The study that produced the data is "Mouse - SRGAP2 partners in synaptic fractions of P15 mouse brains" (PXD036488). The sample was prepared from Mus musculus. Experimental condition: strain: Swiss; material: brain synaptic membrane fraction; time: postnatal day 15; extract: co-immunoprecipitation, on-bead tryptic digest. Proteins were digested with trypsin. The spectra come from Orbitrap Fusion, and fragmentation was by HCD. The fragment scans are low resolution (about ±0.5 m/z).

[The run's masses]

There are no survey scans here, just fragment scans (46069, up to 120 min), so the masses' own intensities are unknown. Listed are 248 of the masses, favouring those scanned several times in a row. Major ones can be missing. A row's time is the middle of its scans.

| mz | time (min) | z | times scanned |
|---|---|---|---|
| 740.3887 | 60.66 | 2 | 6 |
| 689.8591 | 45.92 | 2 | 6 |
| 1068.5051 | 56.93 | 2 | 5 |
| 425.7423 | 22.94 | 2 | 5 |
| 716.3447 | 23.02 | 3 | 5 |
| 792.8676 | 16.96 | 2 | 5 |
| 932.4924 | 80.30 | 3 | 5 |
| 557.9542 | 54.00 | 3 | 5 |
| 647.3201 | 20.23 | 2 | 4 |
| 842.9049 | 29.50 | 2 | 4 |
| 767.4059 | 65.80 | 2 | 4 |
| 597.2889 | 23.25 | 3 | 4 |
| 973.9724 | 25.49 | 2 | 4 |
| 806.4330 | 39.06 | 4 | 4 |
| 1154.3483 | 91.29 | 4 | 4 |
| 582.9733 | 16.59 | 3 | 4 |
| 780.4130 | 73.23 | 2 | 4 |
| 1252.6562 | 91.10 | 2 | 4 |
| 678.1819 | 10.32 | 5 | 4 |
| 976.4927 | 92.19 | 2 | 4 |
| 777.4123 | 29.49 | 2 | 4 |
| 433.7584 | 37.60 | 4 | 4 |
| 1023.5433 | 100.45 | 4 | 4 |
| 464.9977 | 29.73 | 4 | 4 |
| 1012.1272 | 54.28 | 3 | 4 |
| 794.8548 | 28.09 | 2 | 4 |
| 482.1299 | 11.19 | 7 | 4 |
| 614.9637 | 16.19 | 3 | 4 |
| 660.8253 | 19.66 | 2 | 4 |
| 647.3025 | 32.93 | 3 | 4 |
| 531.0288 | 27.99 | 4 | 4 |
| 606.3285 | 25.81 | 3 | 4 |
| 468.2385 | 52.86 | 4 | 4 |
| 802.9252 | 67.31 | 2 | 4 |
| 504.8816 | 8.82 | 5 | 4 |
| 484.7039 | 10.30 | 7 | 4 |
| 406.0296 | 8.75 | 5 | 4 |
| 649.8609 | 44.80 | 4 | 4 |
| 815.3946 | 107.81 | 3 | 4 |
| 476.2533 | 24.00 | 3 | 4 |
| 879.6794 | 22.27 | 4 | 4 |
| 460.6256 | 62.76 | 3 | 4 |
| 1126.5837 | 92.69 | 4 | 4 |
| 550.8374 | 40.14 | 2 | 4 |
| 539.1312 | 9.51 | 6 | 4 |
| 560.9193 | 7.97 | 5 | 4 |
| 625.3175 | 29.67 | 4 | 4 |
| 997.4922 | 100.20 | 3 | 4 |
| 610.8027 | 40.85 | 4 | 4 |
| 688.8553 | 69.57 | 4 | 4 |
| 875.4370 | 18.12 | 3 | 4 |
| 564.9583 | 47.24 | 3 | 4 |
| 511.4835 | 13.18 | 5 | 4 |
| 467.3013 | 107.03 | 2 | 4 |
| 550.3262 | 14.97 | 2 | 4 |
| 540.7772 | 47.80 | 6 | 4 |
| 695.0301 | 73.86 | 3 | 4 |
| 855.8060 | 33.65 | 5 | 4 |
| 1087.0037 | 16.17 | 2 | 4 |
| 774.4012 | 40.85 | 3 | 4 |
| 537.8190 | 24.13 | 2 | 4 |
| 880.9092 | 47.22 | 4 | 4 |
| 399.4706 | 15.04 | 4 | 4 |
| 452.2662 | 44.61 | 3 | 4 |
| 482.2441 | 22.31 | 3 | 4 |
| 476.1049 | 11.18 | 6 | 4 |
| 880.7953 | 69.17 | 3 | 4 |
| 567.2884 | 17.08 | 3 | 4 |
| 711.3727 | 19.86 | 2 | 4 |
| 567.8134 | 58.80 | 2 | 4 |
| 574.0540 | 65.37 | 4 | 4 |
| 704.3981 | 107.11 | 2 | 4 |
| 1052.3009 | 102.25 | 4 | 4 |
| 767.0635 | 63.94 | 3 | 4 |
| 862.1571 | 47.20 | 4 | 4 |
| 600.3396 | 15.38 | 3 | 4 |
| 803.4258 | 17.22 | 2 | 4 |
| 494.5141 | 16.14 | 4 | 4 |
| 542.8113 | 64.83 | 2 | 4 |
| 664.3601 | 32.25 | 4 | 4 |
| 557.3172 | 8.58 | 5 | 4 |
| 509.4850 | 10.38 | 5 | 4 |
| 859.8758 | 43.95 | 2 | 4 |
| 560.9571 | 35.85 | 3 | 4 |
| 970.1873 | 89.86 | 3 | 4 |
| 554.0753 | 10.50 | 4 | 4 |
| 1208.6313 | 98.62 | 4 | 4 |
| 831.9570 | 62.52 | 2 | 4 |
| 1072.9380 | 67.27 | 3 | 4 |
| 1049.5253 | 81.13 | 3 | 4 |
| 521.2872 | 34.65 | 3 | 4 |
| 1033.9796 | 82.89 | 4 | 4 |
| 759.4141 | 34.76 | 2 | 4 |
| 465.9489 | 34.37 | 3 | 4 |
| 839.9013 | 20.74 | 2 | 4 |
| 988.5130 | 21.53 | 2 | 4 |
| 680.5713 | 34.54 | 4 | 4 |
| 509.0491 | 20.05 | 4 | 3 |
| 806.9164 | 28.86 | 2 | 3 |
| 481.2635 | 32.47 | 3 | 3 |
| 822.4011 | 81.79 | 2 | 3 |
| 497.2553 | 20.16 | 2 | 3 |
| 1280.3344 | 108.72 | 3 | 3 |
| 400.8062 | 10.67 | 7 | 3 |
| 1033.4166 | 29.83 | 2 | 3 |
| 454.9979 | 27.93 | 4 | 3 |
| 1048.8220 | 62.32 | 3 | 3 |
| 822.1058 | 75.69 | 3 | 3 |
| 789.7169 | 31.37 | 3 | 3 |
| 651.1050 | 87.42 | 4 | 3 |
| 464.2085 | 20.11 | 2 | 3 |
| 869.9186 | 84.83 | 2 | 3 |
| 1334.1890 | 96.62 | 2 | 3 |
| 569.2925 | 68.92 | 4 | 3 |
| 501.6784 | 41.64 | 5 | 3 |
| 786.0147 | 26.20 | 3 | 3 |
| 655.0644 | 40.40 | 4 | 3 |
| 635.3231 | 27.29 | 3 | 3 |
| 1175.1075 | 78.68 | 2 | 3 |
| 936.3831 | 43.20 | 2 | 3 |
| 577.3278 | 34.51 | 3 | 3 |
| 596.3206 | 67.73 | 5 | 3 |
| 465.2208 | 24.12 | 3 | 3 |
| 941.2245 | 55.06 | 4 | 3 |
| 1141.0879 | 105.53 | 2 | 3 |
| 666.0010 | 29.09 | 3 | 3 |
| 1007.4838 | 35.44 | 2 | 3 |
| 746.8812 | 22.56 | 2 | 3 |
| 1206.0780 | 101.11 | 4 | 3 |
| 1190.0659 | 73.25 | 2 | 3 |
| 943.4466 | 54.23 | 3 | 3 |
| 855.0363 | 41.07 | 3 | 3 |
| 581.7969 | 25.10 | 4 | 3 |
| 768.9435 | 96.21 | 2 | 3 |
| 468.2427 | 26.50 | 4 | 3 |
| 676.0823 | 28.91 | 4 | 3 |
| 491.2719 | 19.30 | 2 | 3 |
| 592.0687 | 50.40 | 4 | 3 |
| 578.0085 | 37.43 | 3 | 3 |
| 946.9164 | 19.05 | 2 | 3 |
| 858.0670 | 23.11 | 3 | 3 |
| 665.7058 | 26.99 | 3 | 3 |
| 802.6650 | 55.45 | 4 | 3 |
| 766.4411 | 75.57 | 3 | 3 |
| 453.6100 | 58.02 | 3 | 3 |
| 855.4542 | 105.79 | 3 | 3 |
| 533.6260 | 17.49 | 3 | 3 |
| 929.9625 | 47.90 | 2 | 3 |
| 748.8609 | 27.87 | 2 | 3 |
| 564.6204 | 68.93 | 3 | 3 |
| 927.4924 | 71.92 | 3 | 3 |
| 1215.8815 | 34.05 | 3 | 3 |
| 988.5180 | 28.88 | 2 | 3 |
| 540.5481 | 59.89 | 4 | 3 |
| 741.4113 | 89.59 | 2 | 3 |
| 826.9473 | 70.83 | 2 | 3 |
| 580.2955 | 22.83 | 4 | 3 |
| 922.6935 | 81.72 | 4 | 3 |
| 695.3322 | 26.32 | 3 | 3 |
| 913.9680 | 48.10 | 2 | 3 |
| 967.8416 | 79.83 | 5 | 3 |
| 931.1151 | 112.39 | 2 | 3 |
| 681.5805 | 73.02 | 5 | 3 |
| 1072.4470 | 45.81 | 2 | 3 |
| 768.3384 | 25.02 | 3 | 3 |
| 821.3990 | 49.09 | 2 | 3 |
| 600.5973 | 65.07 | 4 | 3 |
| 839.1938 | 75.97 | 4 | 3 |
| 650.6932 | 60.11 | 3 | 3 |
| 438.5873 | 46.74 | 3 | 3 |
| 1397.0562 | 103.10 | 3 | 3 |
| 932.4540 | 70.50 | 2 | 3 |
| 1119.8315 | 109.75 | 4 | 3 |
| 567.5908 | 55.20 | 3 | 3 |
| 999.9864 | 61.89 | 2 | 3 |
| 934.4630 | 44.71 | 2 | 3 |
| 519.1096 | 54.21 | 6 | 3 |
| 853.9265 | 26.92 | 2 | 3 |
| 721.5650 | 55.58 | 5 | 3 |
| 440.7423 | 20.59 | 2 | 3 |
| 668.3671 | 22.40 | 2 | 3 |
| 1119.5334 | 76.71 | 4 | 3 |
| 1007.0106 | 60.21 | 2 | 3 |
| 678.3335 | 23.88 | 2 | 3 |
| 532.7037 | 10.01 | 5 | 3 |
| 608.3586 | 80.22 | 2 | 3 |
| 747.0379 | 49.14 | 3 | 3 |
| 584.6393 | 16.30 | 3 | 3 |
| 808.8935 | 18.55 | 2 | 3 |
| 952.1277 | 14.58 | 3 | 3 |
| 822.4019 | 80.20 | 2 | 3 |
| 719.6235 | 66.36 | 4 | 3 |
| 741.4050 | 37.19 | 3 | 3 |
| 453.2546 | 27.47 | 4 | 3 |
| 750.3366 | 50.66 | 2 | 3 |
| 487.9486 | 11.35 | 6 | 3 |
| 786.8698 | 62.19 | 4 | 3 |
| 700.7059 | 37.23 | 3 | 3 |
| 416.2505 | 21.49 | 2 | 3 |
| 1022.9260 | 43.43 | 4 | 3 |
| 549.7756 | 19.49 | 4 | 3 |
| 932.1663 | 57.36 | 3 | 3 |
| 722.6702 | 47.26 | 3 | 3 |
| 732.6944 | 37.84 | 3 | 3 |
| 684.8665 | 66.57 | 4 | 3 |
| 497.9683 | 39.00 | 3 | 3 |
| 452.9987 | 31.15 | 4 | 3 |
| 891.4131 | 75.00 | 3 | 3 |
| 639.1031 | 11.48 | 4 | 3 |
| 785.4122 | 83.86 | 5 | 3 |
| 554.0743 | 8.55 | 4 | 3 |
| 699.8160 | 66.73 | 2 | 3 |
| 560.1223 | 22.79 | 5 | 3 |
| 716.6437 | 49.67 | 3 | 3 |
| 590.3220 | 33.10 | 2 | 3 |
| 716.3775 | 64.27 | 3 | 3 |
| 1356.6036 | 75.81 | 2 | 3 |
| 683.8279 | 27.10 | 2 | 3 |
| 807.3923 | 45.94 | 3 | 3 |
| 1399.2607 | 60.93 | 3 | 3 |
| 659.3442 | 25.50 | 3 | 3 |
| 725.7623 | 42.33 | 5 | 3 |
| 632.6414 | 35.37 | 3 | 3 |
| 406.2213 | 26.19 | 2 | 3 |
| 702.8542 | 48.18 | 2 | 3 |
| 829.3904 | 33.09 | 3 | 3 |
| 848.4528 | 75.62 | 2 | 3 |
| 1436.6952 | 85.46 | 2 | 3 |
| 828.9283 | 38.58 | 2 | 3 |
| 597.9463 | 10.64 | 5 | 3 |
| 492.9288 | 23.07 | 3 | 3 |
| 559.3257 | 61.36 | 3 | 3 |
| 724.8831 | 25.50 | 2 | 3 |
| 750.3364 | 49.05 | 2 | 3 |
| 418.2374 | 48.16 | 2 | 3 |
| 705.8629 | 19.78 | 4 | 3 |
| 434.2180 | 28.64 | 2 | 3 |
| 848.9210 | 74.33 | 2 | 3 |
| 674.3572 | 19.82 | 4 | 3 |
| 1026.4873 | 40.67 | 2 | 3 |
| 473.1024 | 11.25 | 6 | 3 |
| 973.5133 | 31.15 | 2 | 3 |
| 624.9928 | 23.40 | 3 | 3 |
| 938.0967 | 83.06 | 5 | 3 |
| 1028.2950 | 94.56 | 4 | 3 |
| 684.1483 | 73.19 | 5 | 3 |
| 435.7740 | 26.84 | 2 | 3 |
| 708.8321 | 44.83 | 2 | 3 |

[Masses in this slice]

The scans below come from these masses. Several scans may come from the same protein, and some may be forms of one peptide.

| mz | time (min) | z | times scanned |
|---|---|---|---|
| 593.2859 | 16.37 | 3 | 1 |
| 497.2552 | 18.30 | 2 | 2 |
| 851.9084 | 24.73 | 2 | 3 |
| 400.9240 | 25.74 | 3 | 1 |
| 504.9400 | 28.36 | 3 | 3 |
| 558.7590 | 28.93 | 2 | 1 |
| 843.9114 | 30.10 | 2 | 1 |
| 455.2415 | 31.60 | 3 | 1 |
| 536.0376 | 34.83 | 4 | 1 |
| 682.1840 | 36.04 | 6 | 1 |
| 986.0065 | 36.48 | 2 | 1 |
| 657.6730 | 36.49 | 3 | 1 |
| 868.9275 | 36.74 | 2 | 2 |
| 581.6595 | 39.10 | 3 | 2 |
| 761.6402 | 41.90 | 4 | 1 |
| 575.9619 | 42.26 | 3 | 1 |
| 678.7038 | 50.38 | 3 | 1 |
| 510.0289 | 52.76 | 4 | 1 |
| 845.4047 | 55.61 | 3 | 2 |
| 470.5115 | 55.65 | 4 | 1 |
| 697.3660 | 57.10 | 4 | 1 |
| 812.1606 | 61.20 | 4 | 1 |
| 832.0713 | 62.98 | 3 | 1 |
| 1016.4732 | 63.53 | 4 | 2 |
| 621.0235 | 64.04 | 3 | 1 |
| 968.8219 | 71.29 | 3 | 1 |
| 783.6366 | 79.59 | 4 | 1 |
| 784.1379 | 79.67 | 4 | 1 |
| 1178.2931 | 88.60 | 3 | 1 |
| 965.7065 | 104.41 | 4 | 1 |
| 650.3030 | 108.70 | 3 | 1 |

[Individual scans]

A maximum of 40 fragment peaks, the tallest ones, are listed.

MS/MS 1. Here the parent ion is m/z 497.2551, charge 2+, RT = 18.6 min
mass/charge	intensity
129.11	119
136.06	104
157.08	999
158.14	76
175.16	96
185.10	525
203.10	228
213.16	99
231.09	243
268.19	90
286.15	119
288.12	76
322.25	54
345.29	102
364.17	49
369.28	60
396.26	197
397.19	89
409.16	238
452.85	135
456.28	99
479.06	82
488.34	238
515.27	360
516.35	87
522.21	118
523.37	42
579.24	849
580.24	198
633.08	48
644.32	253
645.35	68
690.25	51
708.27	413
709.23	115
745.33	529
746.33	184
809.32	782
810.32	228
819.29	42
Fragment ions:
ion	m/z
y1 +R	175.16
y2 +M(+15.99)	322.25
y3 +S	409.16
y4 +L	522.21
y5 +G	579.24
y6 +E	708.27
y7 +T	809.32
b2 +AL	185.10
b3 +T	286.15
b8	819.29
y6-H2O	690.25
y7-H2O^2+	396.26
y8-H2O^2+	452.85
b3-H2O	268.19
a7	644.32
a2 or y1-H2O	157.08
prec-H2O^2+	488.34
y4 13C	523.37
y5 13C	580.24
y6 13C	709.23
y7 13C	810.32
Leading candidate: ALTEGLSM(+15.99)R
Reliability: firm

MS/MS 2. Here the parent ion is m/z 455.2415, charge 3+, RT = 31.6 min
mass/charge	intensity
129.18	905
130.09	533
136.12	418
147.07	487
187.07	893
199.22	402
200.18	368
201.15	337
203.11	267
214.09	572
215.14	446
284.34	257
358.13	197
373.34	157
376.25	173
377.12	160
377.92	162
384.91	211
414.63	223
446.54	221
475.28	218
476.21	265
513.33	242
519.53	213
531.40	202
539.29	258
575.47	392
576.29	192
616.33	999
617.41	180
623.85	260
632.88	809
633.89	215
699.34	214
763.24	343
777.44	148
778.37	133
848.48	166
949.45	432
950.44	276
Fragment ions: no ion series assigned
Leading candidate: unidentified

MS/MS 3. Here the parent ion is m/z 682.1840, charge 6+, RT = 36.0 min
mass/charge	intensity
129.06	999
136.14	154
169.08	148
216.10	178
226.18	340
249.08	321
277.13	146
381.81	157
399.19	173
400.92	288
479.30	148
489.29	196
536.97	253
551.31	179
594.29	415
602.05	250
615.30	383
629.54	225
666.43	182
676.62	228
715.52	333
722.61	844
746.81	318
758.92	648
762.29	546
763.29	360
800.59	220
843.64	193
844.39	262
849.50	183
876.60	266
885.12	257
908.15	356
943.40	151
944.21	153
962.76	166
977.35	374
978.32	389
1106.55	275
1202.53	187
Fragment ions:
ion	m/z
y3 +HDK	399.19
y5 +SE	615.30
y6 +F	762.29
y6^2+	381.81
y8 +SQ	977.35
y8^2+	489.29
y10 +PQ	1202.53
y16^2+	876.60
y22^3+	758.92
b9	978.32
b10 +K	1106.55
b13^2+ +PPE	715.52
b15^2+ +VA	800.59
b16^2+ +S	844.39
b17^2+ +K	908.15
y1-H2O	129.06
a2	216.10
y10^2+ or b11^2+	602.05
y28^3+ or b29^3+	962.76
Leading candidate: KDVNDTASFKPPEVASKPPGASLAGPKPVPQSQFSEHDK
Reliability: good

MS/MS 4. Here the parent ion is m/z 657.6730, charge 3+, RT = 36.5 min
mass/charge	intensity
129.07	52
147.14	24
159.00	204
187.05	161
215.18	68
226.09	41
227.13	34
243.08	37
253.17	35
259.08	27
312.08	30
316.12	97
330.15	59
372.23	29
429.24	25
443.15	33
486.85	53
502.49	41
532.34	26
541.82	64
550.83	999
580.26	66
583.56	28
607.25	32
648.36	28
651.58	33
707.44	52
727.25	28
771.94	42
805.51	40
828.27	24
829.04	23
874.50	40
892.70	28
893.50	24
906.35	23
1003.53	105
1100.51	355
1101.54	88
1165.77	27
Fragment ions:
ion	m/z
y1 +K	147.14
y5	532.34
y8 +SAD	805.51
y9 +T	906.35
y10 +P	1003.53
y10^2+	502.49
y11 +P	1100.51
y11^2+	550.83
y12^2+ +L	607.25
y14^2+ +EA	707.44
y15^2+ +E	771.94
b2 +SV	187.05
b3 +E	316.12
b4 +L	429.24
y1-H2O	129.07
y11-H2O^2+	541.82
a2 or b3^2+	159.00
y11 13C	1101.54
Leading candidate: SVELEEALPPTSADGTARK
Reliability: firm

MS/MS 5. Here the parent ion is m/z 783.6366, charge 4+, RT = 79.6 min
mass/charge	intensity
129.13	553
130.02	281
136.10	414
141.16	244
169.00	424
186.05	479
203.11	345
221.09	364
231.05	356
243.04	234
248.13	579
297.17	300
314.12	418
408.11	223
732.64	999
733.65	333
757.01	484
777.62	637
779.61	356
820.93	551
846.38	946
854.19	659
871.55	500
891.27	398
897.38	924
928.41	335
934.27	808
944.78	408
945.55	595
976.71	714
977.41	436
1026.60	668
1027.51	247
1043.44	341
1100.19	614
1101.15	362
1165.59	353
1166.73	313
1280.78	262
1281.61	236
Fragment ions:
ion	m/z
y2 +TK	248.13
y8	846.38
y9 +V	945.55
y13^2+	757.01
y14^2+ +K	820.93
y15^2+ +T	871.55
y16^2+ +F	944.78
y17^2+ +Y	1026.60
y18^2+ +F	1100.19
y19^2+ +M	1165.59
y19^3+	777.62
y21^2+ +TE	1280.78
y21^3+	854.19
y22^3+ +E	897.38
b2 +AN	186.05
b3 +Q	314.12
y1-H2O	129.13
b2-NH3	169.00
Y immonium	136.10
Leading candidate: ANQQETEMFYFTKFKEYVNGSNLITK selected as M+1
Reliability: firm

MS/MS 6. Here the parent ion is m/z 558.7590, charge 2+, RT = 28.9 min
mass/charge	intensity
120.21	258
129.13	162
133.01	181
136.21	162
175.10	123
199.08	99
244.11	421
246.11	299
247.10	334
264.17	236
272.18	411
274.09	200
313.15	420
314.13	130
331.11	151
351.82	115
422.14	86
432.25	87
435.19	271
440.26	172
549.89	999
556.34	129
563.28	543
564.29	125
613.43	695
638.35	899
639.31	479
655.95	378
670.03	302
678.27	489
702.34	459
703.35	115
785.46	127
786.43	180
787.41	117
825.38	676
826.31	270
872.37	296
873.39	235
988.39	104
Fragment ions:
ion	m/z
y1 +R	175.10
y2 +P	272.18
y3 +Y	435.19
y4 +Q	563.28
y5 +D	678.27
y6 +F	825.38
y7 +Y	988.39
b2-H2O	274.09
b3-NH3	422.14
a2	264.17
prec-H2O^2+	549.89
F immonium	120.21
Y immonium	136.21
y4 13C	564.29
y6 13C	826.31
Leading candidate: QYFDQYPR
Reliability: firm

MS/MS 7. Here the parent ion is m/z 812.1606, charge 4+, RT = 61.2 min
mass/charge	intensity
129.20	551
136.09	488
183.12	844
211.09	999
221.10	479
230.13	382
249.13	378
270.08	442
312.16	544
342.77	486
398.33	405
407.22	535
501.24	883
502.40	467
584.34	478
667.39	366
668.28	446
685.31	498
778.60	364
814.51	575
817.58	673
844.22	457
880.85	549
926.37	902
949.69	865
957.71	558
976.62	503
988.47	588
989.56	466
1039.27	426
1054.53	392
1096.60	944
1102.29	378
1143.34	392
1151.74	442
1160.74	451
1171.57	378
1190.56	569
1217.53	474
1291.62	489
Fragment ions:
ion	m/z
y4	501.24
y10	1190.56
y11 +T	1291.62
y14^2+ +NDI	817.58
y17^2+ +NDI	988.47
y18^2+ +T	1039.27
y19^2+ +D	1096.60
y20^2+ +Q	1160.74
y21^2+ +I	1217.53
b5	584.34
b6 +T	685.31
b7^2+ +Q	407.22
b8 +I	926.37
b9 +Q	1054.53
b6-NH3	668.28
Y immonium	136.09
Leading candidate: NAREITQIQDTNDINDITYADLNLPKEK
Reliability: good

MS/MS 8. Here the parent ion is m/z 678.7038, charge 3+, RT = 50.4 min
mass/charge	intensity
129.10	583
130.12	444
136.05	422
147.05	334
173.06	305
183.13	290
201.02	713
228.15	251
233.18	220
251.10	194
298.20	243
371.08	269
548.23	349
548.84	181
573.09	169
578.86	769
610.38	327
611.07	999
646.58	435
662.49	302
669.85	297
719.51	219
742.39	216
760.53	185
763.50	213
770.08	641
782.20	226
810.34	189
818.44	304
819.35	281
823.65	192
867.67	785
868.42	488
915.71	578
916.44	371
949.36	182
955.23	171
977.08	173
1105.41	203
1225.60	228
Fragment ions:
ion	m/z
y8	818.44
y9 +H	955.23
y12 +VNG	1225.60
y14^2+ +IV	719.51
y15^2+ +T	770.08
y17^2+ +PV	867.67
b2 +AE	201.02
y16-H2O^2+	810.34
b2-H2O	183.13
a2	173.06
Leading candidate: AEVPVTIVVNGHSEGSALVR
Reliability: good

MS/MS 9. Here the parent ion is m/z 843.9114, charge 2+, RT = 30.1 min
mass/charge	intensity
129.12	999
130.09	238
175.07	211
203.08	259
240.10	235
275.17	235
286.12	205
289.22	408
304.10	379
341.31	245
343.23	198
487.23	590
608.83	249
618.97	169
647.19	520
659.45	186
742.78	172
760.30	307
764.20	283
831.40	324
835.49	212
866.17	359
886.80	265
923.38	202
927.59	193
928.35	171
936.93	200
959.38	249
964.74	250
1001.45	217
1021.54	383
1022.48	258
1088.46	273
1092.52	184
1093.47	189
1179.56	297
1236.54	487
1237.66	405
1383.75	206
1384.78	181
Fragment ions:
ion	m/z
y2 +KK	275.17
y4 +PD	487.23
y9	1021.54
y10 +A	1092.52
y11 +S	1179.56
y12 +G	1236.54
y12^2+	618.97
y13 +F	1383.75
y14^2+ +T	742.78
b2 +MA	203.08
b3 +T	304.10
b10	923.38
y1-H2O	129.12
b3-H2O	286.12
a2	175.07
y9 13C	1022.48
y12 13C	1237.66
y13 13C	1384.78
Leading candidate: MATFGSAGSINYPDKK
Reliability: firm

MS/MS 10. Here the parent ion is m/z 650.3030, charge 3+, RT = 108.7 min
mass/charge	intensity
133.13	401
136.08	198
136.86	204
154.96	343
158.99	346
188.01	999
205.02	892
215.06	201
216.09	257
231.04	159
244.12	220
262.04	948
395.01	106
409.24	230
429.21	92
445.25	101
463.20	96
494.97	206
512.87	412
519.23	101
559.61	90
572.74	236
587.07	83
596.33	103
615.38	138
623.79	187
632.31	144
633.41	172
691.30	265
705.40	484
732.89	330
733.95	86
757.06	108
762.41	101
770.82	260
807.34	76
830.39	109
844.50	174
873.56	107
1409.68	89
Fragment ions:
ion	m/z
y1 +W	205.02
y2 +G	262.04
y3 +F	409.24
b2 +KD	244.12
b4^2+ +ES	231.04
b10^2+	559.61
b11^2+ +E	623.79
b12 +Y	1409.68
b12^2+	705.40
b13^2+ +M	770.82
a2	216.09
y9-H2O^2+ or y9-NH3^2+	587.07
b14^2+ or y14-H2O^2+	844.50
Y immonium	136.08
W immonium	158.99
Leading candidate: KDESLVSRAMEYMFGW
Reliability: firm

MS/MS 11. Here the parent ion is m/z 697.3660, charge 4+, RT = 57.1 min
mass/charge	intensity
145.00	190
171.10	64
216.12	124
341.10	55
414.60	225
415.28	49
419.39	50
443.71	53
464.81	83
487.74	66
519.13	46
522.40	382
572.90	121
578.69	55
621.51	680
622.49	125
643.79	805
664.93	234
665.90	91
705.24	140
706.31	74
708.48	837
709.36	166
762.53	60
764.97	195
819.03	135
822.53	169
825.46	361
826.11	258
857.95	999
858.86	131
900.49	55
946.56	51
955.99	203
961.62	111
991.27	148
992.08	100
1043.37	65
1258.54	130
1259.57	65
Fragment ions:
ion	m/z
y4	519.13
y9^2+	487.74
y12^2+ +PGL	621.51
y13^2+ +S	664.93
y13^3+	443.71
y14^2+ +S	708.48
y16^2+ +DI	822.53
y18^2+ +YD	961.62
y23^3+	825.46
y24^3+ +P	857.95
b2 +SG	145.00
b3 +A	216.12
b12	1258.54
b12 13C	1259.57
Leading candidate: SGAPPVRSIYDDISSPGLGSTPLTSRR
Reliability: firm

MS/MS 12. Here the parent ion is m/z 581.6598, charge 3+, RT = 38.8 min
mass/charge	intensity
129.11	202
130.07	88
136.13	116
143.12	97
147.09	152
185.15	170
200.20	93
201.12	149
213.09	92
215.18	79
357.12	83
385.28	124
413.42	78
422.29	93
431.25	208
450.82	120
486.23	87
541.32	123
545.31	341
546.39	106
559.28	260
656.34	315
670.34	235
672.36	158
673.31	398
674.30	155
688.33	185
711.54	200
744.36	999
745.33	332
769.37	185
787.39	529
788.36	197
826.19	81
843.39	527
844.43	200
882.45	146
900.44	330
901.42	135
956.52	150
Fragment ions:
ion	m/z
y1 +K	147.09
y4 +GNI	431.25
y5 +N	545.31
y6 +Q	673.31
y7 +A	744.36
y8 +V	843.39
y8^2+	422.29
y9 +L	956.52
b3 +DIK	357.12
b4 +E	486.23
b6 +TT	688.33
b7 +V	787.39
b8 +L	900.44
b8^2+	450.82
y1-H2O	129.11
b6-H2O	670.34
b7-H2O	769.37
b8-H2O	882.45
a2	201.12
a5	559.28
y5 13C	546.39
y6 13C	674.30
y7 13C	745.33
b7 13C	788.36
y8 13C	844.43
b8 13C	901.42
Leading candidate: DIKETTVLVAQNGNIK
Reliability: firm

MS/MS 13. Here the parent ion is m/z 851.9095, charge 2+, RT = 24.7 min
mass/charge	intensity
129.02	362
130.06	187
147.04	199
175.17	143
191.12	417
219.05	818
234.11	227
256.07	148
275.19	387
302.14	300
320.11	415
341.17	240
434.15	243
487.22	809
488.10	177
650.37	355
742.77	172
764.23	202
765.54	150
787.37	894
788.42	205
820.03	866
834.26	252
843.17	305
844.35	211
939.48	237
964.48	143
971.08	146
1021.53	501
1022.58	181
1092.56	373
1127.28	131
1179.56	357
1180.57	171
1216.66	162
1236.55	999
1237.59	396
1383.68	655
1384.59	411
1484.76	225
Compared with scan 9, the neutral mass is about 16.00 Da heavier. Recurring here: that scan's y2, y4, y9, y10, y11, y12, y13 and y14^2+. Moved by the same mass: that scan's b2 to 219.05, b3 to 320.11, b10 to 939.48.
Fragment ions:
ion	m/z
y1 +K	147.04
y2 +K	275.19
y4 +PD	487.22
y5 +Y	650.37
y6 +N	764.23
y8 +SI	964.48
y9 +G	1021.53
y10 +A	1092.56
y11 +S	1179.56
y12 +G	1236.55
y13 +F	1383.68
y14 +T	1484.76
y14^2+	742.77
b2 +M(+15.99)A	219.05
b3 +T	320.11
b10	939.48
b12 +NY	1216.66
y1-H2O	129.02
b3-H2O	302.14
a2	191.12
prec-H2O^2+	843.17
y4 13C	488.10
y9 13C	1022.58
y11 13C	1180.57
y12 13C	1237.59
y13 13C	1384.59
Leading candidate: M(+15.99)ATFGSAGSINYPDKK
Reliability: firm

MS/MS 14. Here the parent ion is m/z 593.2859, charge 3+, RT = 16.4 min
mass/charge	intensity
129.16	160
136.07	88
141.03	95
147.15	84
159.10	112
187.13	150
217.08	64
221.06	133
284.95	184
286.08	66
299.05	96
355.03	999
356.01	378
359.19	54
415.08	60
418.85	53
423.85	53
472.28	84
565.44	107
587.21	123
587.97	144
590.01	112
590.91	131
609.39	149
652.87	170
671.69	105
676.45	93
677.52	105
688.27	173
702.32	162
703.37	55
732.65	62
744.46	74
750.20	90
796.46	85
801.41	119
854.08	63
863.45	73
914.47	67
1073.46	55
Fragment ions:
ion	m/z
y1 +K	147.15
y7	750.20
y8 +L	863.45
y10 +PL	1073.46
y12^2+ +SG	609.39
y13^2+ +S	652.87
y14^2+ +A	688.27
y16^2+ +SE	796.46
y17^2+ +D	854.08
b2 +AD	187.13
y1-H2O	129.16
y2-NH3	217.08
a2	159.10
Leading candidate: ADSEASSGPLLDDKASSK
Reliability: firm

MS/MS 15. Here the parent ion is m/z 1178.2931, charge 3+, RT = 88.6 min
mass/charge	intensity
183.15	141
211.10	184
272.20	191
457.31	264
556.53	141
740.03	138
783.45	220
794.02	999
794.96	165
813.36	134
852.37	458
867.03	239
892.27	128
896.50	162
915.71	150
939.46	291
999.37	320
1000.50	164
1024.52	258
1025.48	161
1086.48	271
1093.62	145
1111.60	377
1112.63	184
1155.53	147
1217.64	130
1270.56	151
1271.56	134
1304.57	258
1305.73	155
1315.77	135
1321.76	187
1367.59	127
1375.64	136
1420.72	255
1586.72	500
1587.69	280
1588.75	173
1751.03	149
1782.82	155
Fragment ions:
ion	m/z
y2 +PR	272.20
y4 +GQ	457.31
y8	852.37
y9 +S	939.46
y10 +F	1086.48
y11 +M	1217.64
y12 +S	1304.57
y15 +PGQ	1586.72
y15^2+	794.02
y17 +PV	1782.82
y17^2+	892.27
y27^2+	1375.64
b7	783.45
b8 +L	896.50
b9 +Q	1024.52
b10 +S	1111.60
b10^2+	556.53
b12 +PL	1321.76
b13 +V	1420.72
b17	1751.03
b10-H2O	1093.62
b17-H2O^2+	867.03
b18-H2O^2+	915.71
b9 13C	1025.48
b10 13C	1112.63
y12 13C	1305.73
y15 13C	1587.69
Leading candidate: RQANISLLQSPLVGATTPVPGQSMFSPANIGQPR
Reliability: good

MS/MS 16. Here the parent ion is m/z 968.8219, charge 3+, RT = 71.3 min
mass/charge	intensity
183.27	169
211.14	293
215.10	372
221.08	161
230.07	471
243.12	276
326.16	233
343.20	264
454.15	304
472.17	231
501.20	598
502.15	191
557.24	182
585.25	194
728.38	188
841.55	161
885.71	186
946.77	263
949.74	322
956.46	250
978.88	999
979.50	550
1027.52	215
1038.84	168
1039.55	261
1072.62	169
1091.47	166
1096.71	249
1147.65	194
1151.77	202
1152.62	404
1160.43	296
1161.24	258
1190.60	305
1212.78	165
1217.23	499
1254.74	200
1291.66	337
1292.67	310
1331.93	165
Compared with scan 7, this peptide measures about 341.17 Da lighter. The peaks in common include scan 7's y4, y10, y11, y18^2+, y19^2+, y20^2+ and y21^2+. Shifted by that mass: that scan's b5 to 243.12 (b2 here), b8 to 585.25 (b5 here).
Fragment ions:
ion	m/z
y4	501.20
y6 +NL	728.38
y7 +L	841.55
y8 +D	956.46
y9 +A	1027.52
y10 +Y	1190.60
y11 +T	1291.66
y18^2+	1038.84
y19^2+ +D	1096.71
y20^2+ +Q	1160.43
y21^2+ +I	1217.23
y23^2+ +TQ	1331.93
b2 +EI	243.12
b4 +TQ	472.17
b5 +I	585.25
y17-H2O^2+	979.50
b3-H2O	326.16
b4-H2O	454.15
a2	215.10
a5	557.24
y4 13C	502.15
y11 13C	1292.67
Leading candidate: EITQIQDTNDINDITYADLNLPKEK
Reliability: firm

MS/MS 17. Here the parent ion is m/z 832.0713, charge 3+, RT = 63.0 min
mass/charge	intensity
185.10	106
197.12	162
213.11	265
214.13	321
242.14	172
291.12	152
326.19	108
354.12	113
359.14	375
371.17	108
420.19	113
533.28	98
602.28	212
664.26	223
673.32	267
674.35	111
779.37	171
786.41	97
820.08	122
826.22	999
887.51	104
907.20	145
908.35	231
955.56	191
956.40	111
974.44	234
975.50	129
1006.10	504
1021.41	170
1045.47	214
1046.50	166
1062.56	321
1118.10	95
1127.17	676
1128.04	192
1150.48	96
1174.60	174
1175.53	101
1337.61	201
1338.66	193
Fragment ions:
ion	m/z
y3 +SGK	291.12
y4 +E	420.19
y5 +L	533.28
y6 +M	664.26
y7 +D	779.37
y8 +E	908.35
y9 +L	1021.41
y10 +E	1150.48
y17^2+	955.56
y18^2+ +T	1006.10
y19^2+ +I	1062.56
y20^2+ +E	1127.17
b2 +QL	242.14
b3 +E	371.17
b12^2+	673.32
y20-H2O^2+	1118.10
b3-NH3	354.12
a2	214.13
b21^2+ or y21-H2O^2+	1174.60
prec-H2O^3+	826.22
Leading candidate: QLEITGRTTTNEELEDMLESGK
Reliability: firm

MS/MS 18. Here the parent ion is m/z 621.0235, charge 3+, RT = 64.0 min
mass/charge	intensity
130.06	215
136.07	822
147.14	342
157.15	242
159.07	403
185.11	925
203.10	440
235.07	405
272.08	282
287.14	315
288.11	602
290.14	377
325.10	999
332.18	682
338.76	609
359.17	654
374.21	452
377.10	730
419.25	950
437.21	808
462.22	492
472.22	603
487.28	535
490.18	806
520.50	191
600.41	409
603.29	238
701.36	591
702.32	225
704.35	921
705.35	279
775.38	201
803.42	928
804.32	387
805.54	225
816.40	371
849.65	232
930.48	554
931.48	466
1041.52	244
Fragment ions:
ion	m/z
y1 +K	147.14
y3 +QV	374.21
y4 +L	487.28
y5 +L	600.41
y6 +T	701.36
y7 +D	816.40
y8 +N	930.48
y15^2+	849.65
b6	704.35
b7 +V	803.42
y1-NH3	130.06
y9-NH3	1041.52
a7	775.38
Y immonium	136.07
y6 13C	702.32
b6 13C	705.35
b7 13C	804.32
Leading candidate: YSIRALVQNDTLLQVK
Reliability: firm

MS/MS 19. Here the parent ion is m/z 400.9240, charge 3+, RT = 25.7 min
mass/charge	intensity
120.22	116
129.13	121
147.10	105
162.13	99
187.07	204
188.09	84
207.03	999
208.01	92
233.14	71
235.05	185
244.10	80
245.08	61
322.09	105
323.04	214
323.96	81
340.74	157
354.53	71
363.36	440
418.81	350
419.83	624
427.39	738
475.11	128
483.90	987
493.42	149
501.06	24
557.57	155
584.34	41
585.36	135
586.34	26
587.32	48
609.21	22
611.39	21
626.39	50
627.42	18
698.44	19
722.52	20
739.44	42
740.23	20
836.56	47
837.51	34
Fragment ions:
ion	m/z
y1 +K	147.10
y5^2+	322.09
y7^2+ +PL	427.39
y8^2+ +L	483.90
y9^2+ +F	557.57
b2 +SF	235.05
y1-H2O	129.13
y5-NH3	626.39
y6-NH3	739.44
y7-NH3	836.56
a2	207.03
F immonium	120.22
y5-NH3 13C	627.42
Leading candidate: SFLPLLRRAK
Reliability: firm

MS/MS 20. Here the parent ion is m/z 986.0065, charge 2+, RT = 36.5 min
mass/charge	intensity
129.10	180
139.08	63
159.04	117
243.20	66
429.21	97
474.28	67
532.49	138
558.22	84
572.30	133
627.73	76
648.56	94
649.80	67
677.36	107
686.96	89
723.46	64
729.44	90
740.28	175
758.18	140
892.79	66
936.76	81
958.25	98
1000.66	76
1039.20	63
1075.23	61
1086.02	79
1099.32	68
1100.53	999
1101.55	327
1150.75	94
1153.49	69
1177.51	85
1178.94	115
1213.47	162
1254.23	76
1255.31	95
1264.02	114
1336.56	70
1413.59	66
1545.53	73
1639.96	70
The same neutral mass as scan 4, at another charge and at about the same time. Recurring here: that scan's b4, y5 and y11.
Fragment ions:
ion	m/z
y5	532.49
y11	1100.53
y12 +L	1213.47
y14 +EA	1413.59
y17^2+ +ELE	892.79
b4	429.21
b5 +E	558.22
b7 +EA	758.18
y1-H2O	129.10
b7-H2O	740.28
a2	159.04
y11 13C	1101.55
Leading candidate: SVELEEALPPTSADGTARK
Reliability: good

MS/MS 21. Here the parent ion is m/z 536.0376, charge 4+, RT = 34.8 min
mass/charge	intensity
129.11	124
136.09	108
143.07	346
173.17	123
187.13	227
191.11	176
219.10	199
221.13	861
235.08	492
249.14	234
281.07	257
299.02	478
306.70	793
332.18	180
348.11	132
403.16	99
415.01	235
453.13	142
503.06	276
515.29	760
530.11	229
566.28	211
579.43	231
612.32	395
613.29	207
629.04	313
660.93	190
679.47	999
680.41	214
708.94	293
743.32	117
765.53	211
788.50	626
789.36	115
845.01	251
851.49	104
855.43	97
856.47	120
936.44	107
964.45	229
Fragment ions:
ion	m/z
y5	515.29
y6 +P	612.32
y6^2+	306.70
y13^2+	660.93
y16^2+ +PGT	788.50
y17^2+ +L	845.01
b2 +SM	219.10
b4 +PH	453.13
b5 +L	566.28
b6^2+ +P	332.18
b12^3+	415.01
b14^2+ +SS	708.94
b15^2+ +L	765.53
a2	191.11
y6 13C	613.29
Leading candidate: SMPHLPGTPRPASSLPPGSVR
Reliability: good

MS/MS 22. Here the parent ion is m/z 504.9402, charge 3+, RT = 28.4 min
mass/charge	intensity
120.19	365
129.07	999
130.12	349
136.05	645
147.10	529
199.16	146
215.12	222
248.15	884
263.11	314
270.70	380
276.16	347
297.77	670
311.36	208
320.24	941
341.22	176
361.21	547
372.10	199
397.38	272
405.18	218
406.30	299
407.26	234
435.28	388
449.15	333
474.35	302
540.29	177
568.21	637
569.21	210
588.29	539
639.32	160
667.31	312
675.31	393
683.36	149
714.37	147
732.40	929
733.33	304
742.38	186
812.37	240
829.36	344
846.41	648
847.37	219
Fragment ions:
ion	m/z
y1 +K	147.10
y2 +T	248.15
y3 +I	361.21
y4 +L	474.35
y5 +N	588.29
y6 +S	675.31
y7 +G	732.40
y8 +N	846.41
y12^2+	683.36
b2 +FK	276.16
b3 +E	405.18
b4 +Y	568.21
b5 +V	667.31
y1-H2O	129.07
y7-H2O	714.37
a4	540.29
a5	639.32
F immonium	120.19
Y immonium	136.05
b4 13C	569.21
y7 13C	733.33
y8 13C	847.37
Leading candidate: FKEYVNGSNLITK
Reliability: firm

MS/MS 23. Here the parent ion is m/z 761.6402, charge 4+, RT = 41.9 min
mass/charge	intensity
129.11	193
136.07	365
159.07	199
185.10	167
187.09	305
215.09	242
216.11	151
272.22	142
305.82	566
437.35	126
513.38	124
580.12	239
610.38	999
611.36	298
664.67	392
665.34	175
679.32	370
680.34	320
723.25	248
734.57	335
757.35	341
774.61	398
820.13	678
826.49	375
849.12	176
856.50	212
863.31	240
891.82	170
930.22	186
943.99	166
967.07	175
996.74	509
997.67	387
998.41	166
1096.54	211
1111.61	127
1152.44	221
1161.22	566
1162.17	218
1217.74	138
Fragment ions:
ion	m/z
y2 +PR	272.22
y4 +KL	513.38
y5 +P	610.38
y5^2+	305.82
y10	1111.61
y14^2+	734.57
y16^2+ +NG	820.13
y25^3+	863.31
y27^3+ +IE	943.99
b2 +DV	215.09
b22^2+	1096.54
b24^2+ +EI	1217.74
a2	187.09
b6 or y6	723.25
y23^3+ or b23^3+	774.61
b19^2+ or y19-H2O^2+	967.07
y23^2+ or b23^2+	1161.22
prec-H2O^4+	757.35
Leading candidate: DVIEEHGPSEKAINGPTSASGDEIPKLPR
Reliability: good

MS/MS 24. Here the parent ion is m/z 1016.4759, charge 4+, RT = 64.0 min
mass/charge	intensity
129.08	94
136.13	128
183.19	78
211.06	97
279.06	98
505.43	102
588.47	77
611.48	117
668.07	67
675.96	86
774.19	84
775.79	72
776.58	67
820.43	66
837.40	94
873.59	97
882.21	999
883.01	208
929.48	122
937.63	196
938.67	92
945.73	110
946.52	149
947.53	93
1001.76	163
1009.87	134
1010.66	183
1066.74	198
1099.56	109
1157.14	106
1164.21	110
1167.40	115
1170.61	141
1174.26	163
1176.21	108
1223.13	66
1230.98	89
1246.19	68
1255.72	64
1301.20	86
Fragment ions:
ion	m/z
y9	1009.87
y9^2+	505.43
y11^2+ +PD	611.48
y12^2+ +E	675.96
y16^2+	882.21
y19^2+ +LQQ	1066.74
y21^2+ +SQ	1174.26
y22^2+ +L	1230.98
y31^3+	1157.14
y32^3+ +G	1176.21
b2 +YD	279.06
b8	837.40
b8-NH3	820.43
Y immonium	136.13
Leading candidate: YDEEGGGEEDQDYDLSQLQQPDTVEPDAIKPVGIRR selected as M+1
Reliability: tentative
Alternatives: YDEEGGGEEDQDYDLSQLQQ(+0.98)PDTVEPDAIKPVGIRR (speculative)

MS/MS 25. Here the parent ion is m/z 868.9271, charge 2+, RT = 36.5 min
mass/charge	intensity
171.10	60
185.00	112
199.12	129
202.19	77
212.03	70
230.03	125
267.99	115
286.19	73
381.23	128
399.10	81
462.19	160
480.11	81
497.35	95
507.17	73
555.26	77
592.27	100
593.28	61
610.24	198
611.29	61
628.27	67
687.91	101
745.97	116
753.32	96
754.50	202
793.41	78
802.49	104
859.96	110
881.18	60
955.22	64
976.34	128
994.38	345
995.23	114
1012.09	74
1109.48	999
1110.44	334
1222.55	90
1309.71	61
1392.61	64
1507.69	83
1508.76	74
Fragment ions:
ion	m/z
y10	955.22
y11^2+ +G	507.17
y12 +P	1109.48
y12^2+	555.26
y13 +L	1222.55
y14 +S	1309.71
y16 +PT	1507.69
b2 +QT	230.03
b6	628.27
y8-H2O	753.32
y11-H2O	994.38
y15-H2O	1392.61
b2-H2O	212.03
b5-H2O	497.35
b6-H2O	610.24
a2	202.19
y16^2+ or a8	754.50
prec-H2O^2+	859.96
y11-H2O 13C	995.23
y12 13C	1110.44
Leading candidate: QTPTSLPGSPSSSHGSLP
Reliability: good

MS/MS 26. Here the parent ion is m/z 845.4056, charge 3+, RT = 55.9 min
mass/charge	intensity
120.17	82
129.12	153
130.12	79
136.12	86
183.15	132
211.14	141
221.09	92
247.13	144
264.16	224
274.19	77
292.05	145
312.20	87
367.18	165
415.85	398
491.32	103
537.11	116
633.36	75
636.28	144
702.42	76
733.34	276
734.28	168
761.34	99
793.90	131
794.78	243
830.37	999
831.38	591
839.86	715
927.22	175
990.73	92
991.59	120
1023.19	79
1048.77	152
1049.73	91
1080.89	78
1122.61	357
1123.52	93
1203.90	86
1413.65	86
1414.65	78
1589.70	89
Fragment ions:
ion	m/z
y6	636.28
y7 +P	733.34
y7^2+	367.18
y8 +P	830.37
y8^2+	415.85
y16^2+	927.22
y17^2+ +Q	990.73
y18^2+ +D	1048.77
y20^2+ +YF	1203.90
b2 +QY	292.05
y1-H2O	129.12
b2-H2O	274.19
b4-NH3	537.11
a2	264.16
b12-NH3^2+ or b12-H2O^2+	794.78
F immonium	120.17
Y immonium	136.12
y7 13C	734.28
y8 13C	831.38
Leading candidate: QYFDQYPRSYEQVPPPGFTSK
Reliability: good

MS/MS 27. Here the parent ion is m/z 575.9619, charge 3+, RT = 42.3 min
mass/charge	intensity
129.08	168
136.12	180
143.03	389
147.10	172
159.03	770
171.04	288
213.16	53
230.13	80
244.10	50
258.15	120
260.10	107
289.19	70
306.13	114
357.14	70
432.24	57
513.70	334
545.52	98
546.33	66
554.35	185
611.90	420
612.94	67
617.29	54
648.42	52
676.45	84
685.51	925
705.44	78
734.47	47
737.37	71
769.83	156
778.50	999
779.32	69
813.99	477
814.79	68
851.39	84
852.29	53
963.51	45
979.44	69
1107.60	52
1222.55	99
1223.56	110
Fragment ions:
ion	m/z
y1 +K	147.10
y2 +L	260.10
y6	737.37
y7 +N	851.39
y8 +Q	979.44
y9 +Q	1107.60
y9^2+	554.35
y10 +D	1222.55
y10^2+	611.90
y11^2+ +F	685.51
y12^2+ +W	778.50
y13^2+ +A	813.99
b2 +VA	171.04
b3 +W	357.14
y1-H2O	129.08
y9-H2O^2+	545.52
y11-H2O^2+	676.45
a2	143.03
y12-NH3^2+ or y12-H2O^2+	769.83
Y immonium	136.12
W immonium	159.03
y7 13C	852.29
Leading candidate: VAWFDQQNGRTYLK
Reliability: firm

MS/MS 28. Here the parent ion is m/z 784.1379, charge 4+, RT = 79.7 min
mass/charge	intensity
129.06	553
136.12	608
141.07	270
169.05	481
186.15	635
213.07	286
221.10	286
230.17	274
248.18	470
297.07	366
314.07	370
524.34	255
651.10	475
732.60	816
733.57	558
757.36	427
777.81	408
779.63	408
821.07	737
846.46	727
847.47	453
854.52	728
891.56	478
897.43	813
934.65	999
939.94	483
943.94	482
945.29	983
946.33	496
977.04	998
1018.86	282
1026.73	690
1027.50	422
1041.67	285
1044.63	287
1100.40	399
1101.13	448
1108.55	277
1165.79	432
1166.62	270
Fragment ions:
ion	m/z
y2 +TK	248.18
y7	732.60
y8 +N	846.46
y10 +YV	1108.55
y13^2+ +FKE	757.36
y14^2+ +K	821.07
y16^2+ +FT	945.29
y17^2+ +Y	1026.73
y18^2+ +F	1100.40
y19^2+ +M	1165.79
y19^3+	777.81
y22^3+ +ETE	897.43
y23^3+ +Q	939.94
b2 +AN	186.15
b3 +Q	314.07
y1-H2O	129.06
y2-H2O	230.17
b2-NH3	169.05
Y immonium	136.12
y8 13C	847.47
Leading candidate: ANQQETEMFYFTKFKEYVNGSNLITK selected as M+3
Reliability: good

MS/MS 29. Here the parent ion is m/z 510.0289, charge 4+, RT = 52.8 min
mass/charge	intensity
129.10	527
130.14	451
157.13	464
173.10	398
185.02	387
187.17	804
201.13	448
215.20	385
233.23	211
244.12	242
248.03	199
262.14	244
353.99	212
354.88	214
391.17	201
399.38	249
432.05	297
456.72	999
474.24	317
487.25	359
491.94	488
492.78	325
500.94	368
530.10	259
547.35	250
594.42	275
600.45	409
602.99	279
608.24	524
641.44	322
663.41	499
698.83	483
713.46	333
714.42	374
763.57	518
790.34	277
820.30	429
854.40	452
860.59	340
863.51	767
Fragment ions:
ion	m/z
y2 +SR	262.14
y4 +MH	530.10
y11^2+	663.41
y12^2+ +A	698.83
y13^2+ +E	763.57
y14^3+ +L	547.35
y15^2+ +S	863.51
b2 +LT	215.20
y1-H2O	157.13
y2-H2O	244.12
a2	187.17
y3 or b4	399.38
b6 or b12^2+	641.44
y14^2+ or b15^2+	820.30
Leading candidate: LTPSLEAGLQRDLLMHSR
Reliability: firm

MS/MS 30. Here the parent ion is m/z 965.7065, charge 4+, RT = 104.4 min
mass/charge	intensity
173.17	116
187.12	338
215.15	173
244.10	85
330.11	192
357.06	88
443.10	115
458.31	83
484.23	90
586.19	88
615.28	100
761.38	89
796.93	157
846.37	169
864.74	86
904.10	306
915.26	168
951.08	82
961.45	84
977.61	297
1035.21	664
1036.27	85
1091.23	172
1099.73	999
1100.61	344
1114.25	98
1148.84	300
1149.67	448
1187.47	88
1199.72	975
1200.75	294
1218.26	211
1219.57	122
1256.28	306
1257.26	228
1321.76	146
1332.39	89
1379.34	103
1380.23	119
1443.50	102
Fragment ions:
ion	m/z
y14^2+	796.93
y15^2+ +V	846.37
y16^2+ +D	904.10
y17^2+ +F	977.61
y18^2+ +D	1035.21
y19^2+ +E	1099.73
y20^2+ +V	1148.84
y21^2+ +T	1199.72
y22^2+ +L	1256.28
y23^2+ +M	1321.76
y24^2+ +D	1379.34
y25^2+ +Q	1443.50
b2 +TL	215.15
b3 +D	330.11
b7	761.38
y4-H2O	458.31
b5-H2O	484.23
b6-H2O	615.28
a2	187.12
prec-H2O^4+	961.45
Leading candidate: TLDATMQTLQDMLTVEDFDVSDAFQHSRSTESIK
Reliability: good

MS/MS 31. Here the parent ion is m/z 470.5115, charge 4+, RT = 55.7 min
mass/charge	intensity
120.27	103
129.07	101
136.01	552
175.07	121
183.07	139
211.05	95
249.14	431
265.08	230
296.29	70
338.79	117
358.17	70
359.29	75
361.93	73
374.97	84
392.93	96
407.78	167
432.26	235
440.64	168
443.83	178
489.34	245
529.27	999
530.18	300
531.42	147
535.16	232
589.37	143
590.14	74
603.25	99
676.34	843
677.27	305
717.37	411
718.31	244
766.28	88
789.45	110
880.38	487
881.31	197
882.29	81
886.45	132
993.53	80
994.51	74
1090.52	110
Fragment ions:
ion	m/z
y1 +R	175.07
y3 +KE	432.26
y4 +P	529.27
y4^2+	265.08
y5 +F	676.34
y5^2+	338.79
y6 +L	789.45
y7 +P	886.45
y7^2+	443.83
y7^3+	296.29
y13^3+	535.16
y14^3+ +Y	589.37
b7^2+	440.64
b8 +N	993.53
b9 +P	1090.52
a2	249.14
Y immonium	136.01
y4 13C	530.18
y5 13C	677.27
Leading candidate: LYFRGLENPLFPKER
Reliability: firm

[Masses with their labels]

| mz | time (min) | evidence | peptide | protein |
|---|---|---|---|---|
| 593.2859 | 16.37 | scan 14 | ADSEASSGPLLDDKASSK | Srgap3 |
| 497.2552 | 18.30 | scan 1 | ALTEGLSM(+15.99)R | Srgap3 |
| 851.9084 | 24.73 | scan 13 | M(+15.99)ATFGSAGSINYPDKK | Srgap3 |
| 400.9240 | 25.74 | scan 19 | SFLPLLRRAK | Bdh1 |
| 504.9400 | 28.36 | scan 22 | FKEYVNGSNLITK | Srgap3 |
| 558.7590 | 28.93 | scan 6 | QYFDQYPR | Tjp1 |
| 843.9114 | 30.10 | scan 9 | MATFGSAGSINYPDKK | Srgap3 |
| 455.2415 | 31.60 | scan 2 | unknown | - |
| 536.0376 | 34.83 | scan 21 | SMPHLPGTPRPASSLPPGSVR | Map7 |
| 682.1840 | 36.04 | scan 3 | KDVNDTASFKPPEVASKPPGASLAGPKPVPQSQFSEHDK | Tjp1 |
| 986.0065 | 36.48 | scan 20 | SVELEEALPPTSADGTARK | H1f10 |
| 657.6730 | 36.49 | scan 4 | SVELEEALPPTSADGTARK | H1f10 |
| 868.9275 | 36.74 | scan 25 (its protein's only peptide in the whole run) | QTPTSLPGSPSSSHGSLP | Il34 (rests on one peptide) |
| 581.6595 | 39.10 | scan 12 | DIKETTVLVAQNGNIK | Vcan |
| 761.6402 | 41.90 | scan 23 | DVIEEHGPSEKAINGPTSASGDEIPKLPR | Fxr1 |
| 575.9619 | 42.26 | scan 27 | VAWFDQQNGRTYLK | H1f10 |
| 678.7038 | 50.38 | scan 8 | AEVPVTIVVNGHSEGSALVR | Znf598 |
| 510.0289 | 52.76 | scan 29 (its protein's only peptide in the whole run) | LTPSLEAGLQRDLLMHSR | Vps11 (rests on one peptide) |
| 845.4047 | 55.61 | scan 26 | QYFDQYPRSYEQVPPPGFTSK | Tjp1 |
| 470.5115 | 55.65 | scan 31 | LYFRGLENPLFPKER | Srgap3 (or a close relative) |
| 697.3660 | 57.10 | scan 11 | SGAPPVRSIYDDISSPGLGSTPLTSRR | Nup35 |
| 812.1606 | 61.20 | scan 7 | NAREITQIQDTNDINDITYADLNLPKEK | Ptpns1 |
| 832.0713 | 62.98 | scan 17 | QLEITGRTTTNEELEDMLESGK | Stx1b |
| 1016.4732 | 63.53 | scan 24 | YDEEGGGEEDQDYDLSQLQQPDTVEPDAIKPVGIRR selected as M+1 (uncertain) | Cdh2, if the peptide is right |
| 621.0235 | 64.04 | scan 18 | YSIRALVQNDTLLQVK | H1f10 |
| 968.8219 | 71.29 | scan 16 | EITQIQDTNDINDITYADLNLPKEK | Ptpns1 |
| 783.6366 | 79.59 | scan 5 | ANQQETEMFYFTKFKEYVNGSNLITK selected as M+1 | Srgap3 |
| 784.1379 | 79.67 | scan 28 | ANQQETEMFYFTKFKEYVNGSNLITK selected as M+3 | Srgap3 |
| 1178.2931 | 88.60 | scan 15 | RQANISLLQSPLVGATTPVPGQSMFSPANIGQPR | Nup35 |
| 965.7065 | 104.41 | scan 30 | TLDATMQTLQDMLTVEDFDVSDAFQHSRSTESIK | Srgap3 |
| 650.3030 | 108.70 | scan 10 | KDESLVSRAMEYMFGW | Nup35 |

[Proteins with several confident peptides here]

- Scans 1, 5, 9, 13, 14, 22, 28, 30 and 31: 7 peptides of SLIT-ROBO Rho GTPase-activating protein 3 (Srgap3, Q812A2). These scans cover residues 379-412, 430-455, 582-596, 815-832 and 914-938 of its 1099 residues. 1 of the peptides could also come from a close relative.
- Scans 3, 6 and 26: 3 peptides of Tight junction protein 1 (Tjp1, P39447). These scans cover residues 1189-1209 and 1282-1320 of its 1745 residues.
- Scans 4, 18, 20 and 27: 3 peptides of H1.10 linker histone (H1f10, A0A991ENW0). These scans cover residues 53-71 and 127-156 of its 239 residues.
- Scans 7 and 16: 2 peptides of Tyrosine-protein phosphatase non-receptor type substrate 1 (Ptpns1, Q2M4I8). These scans cover residues 418-445 of its 509 residues.
- Scans 10, 11 and 15: 3 peptides of Nucleoporin NUP35 (Nup35, Q8R4R6). These scans cover residues 86-145 and 310-325 of its 325 residues.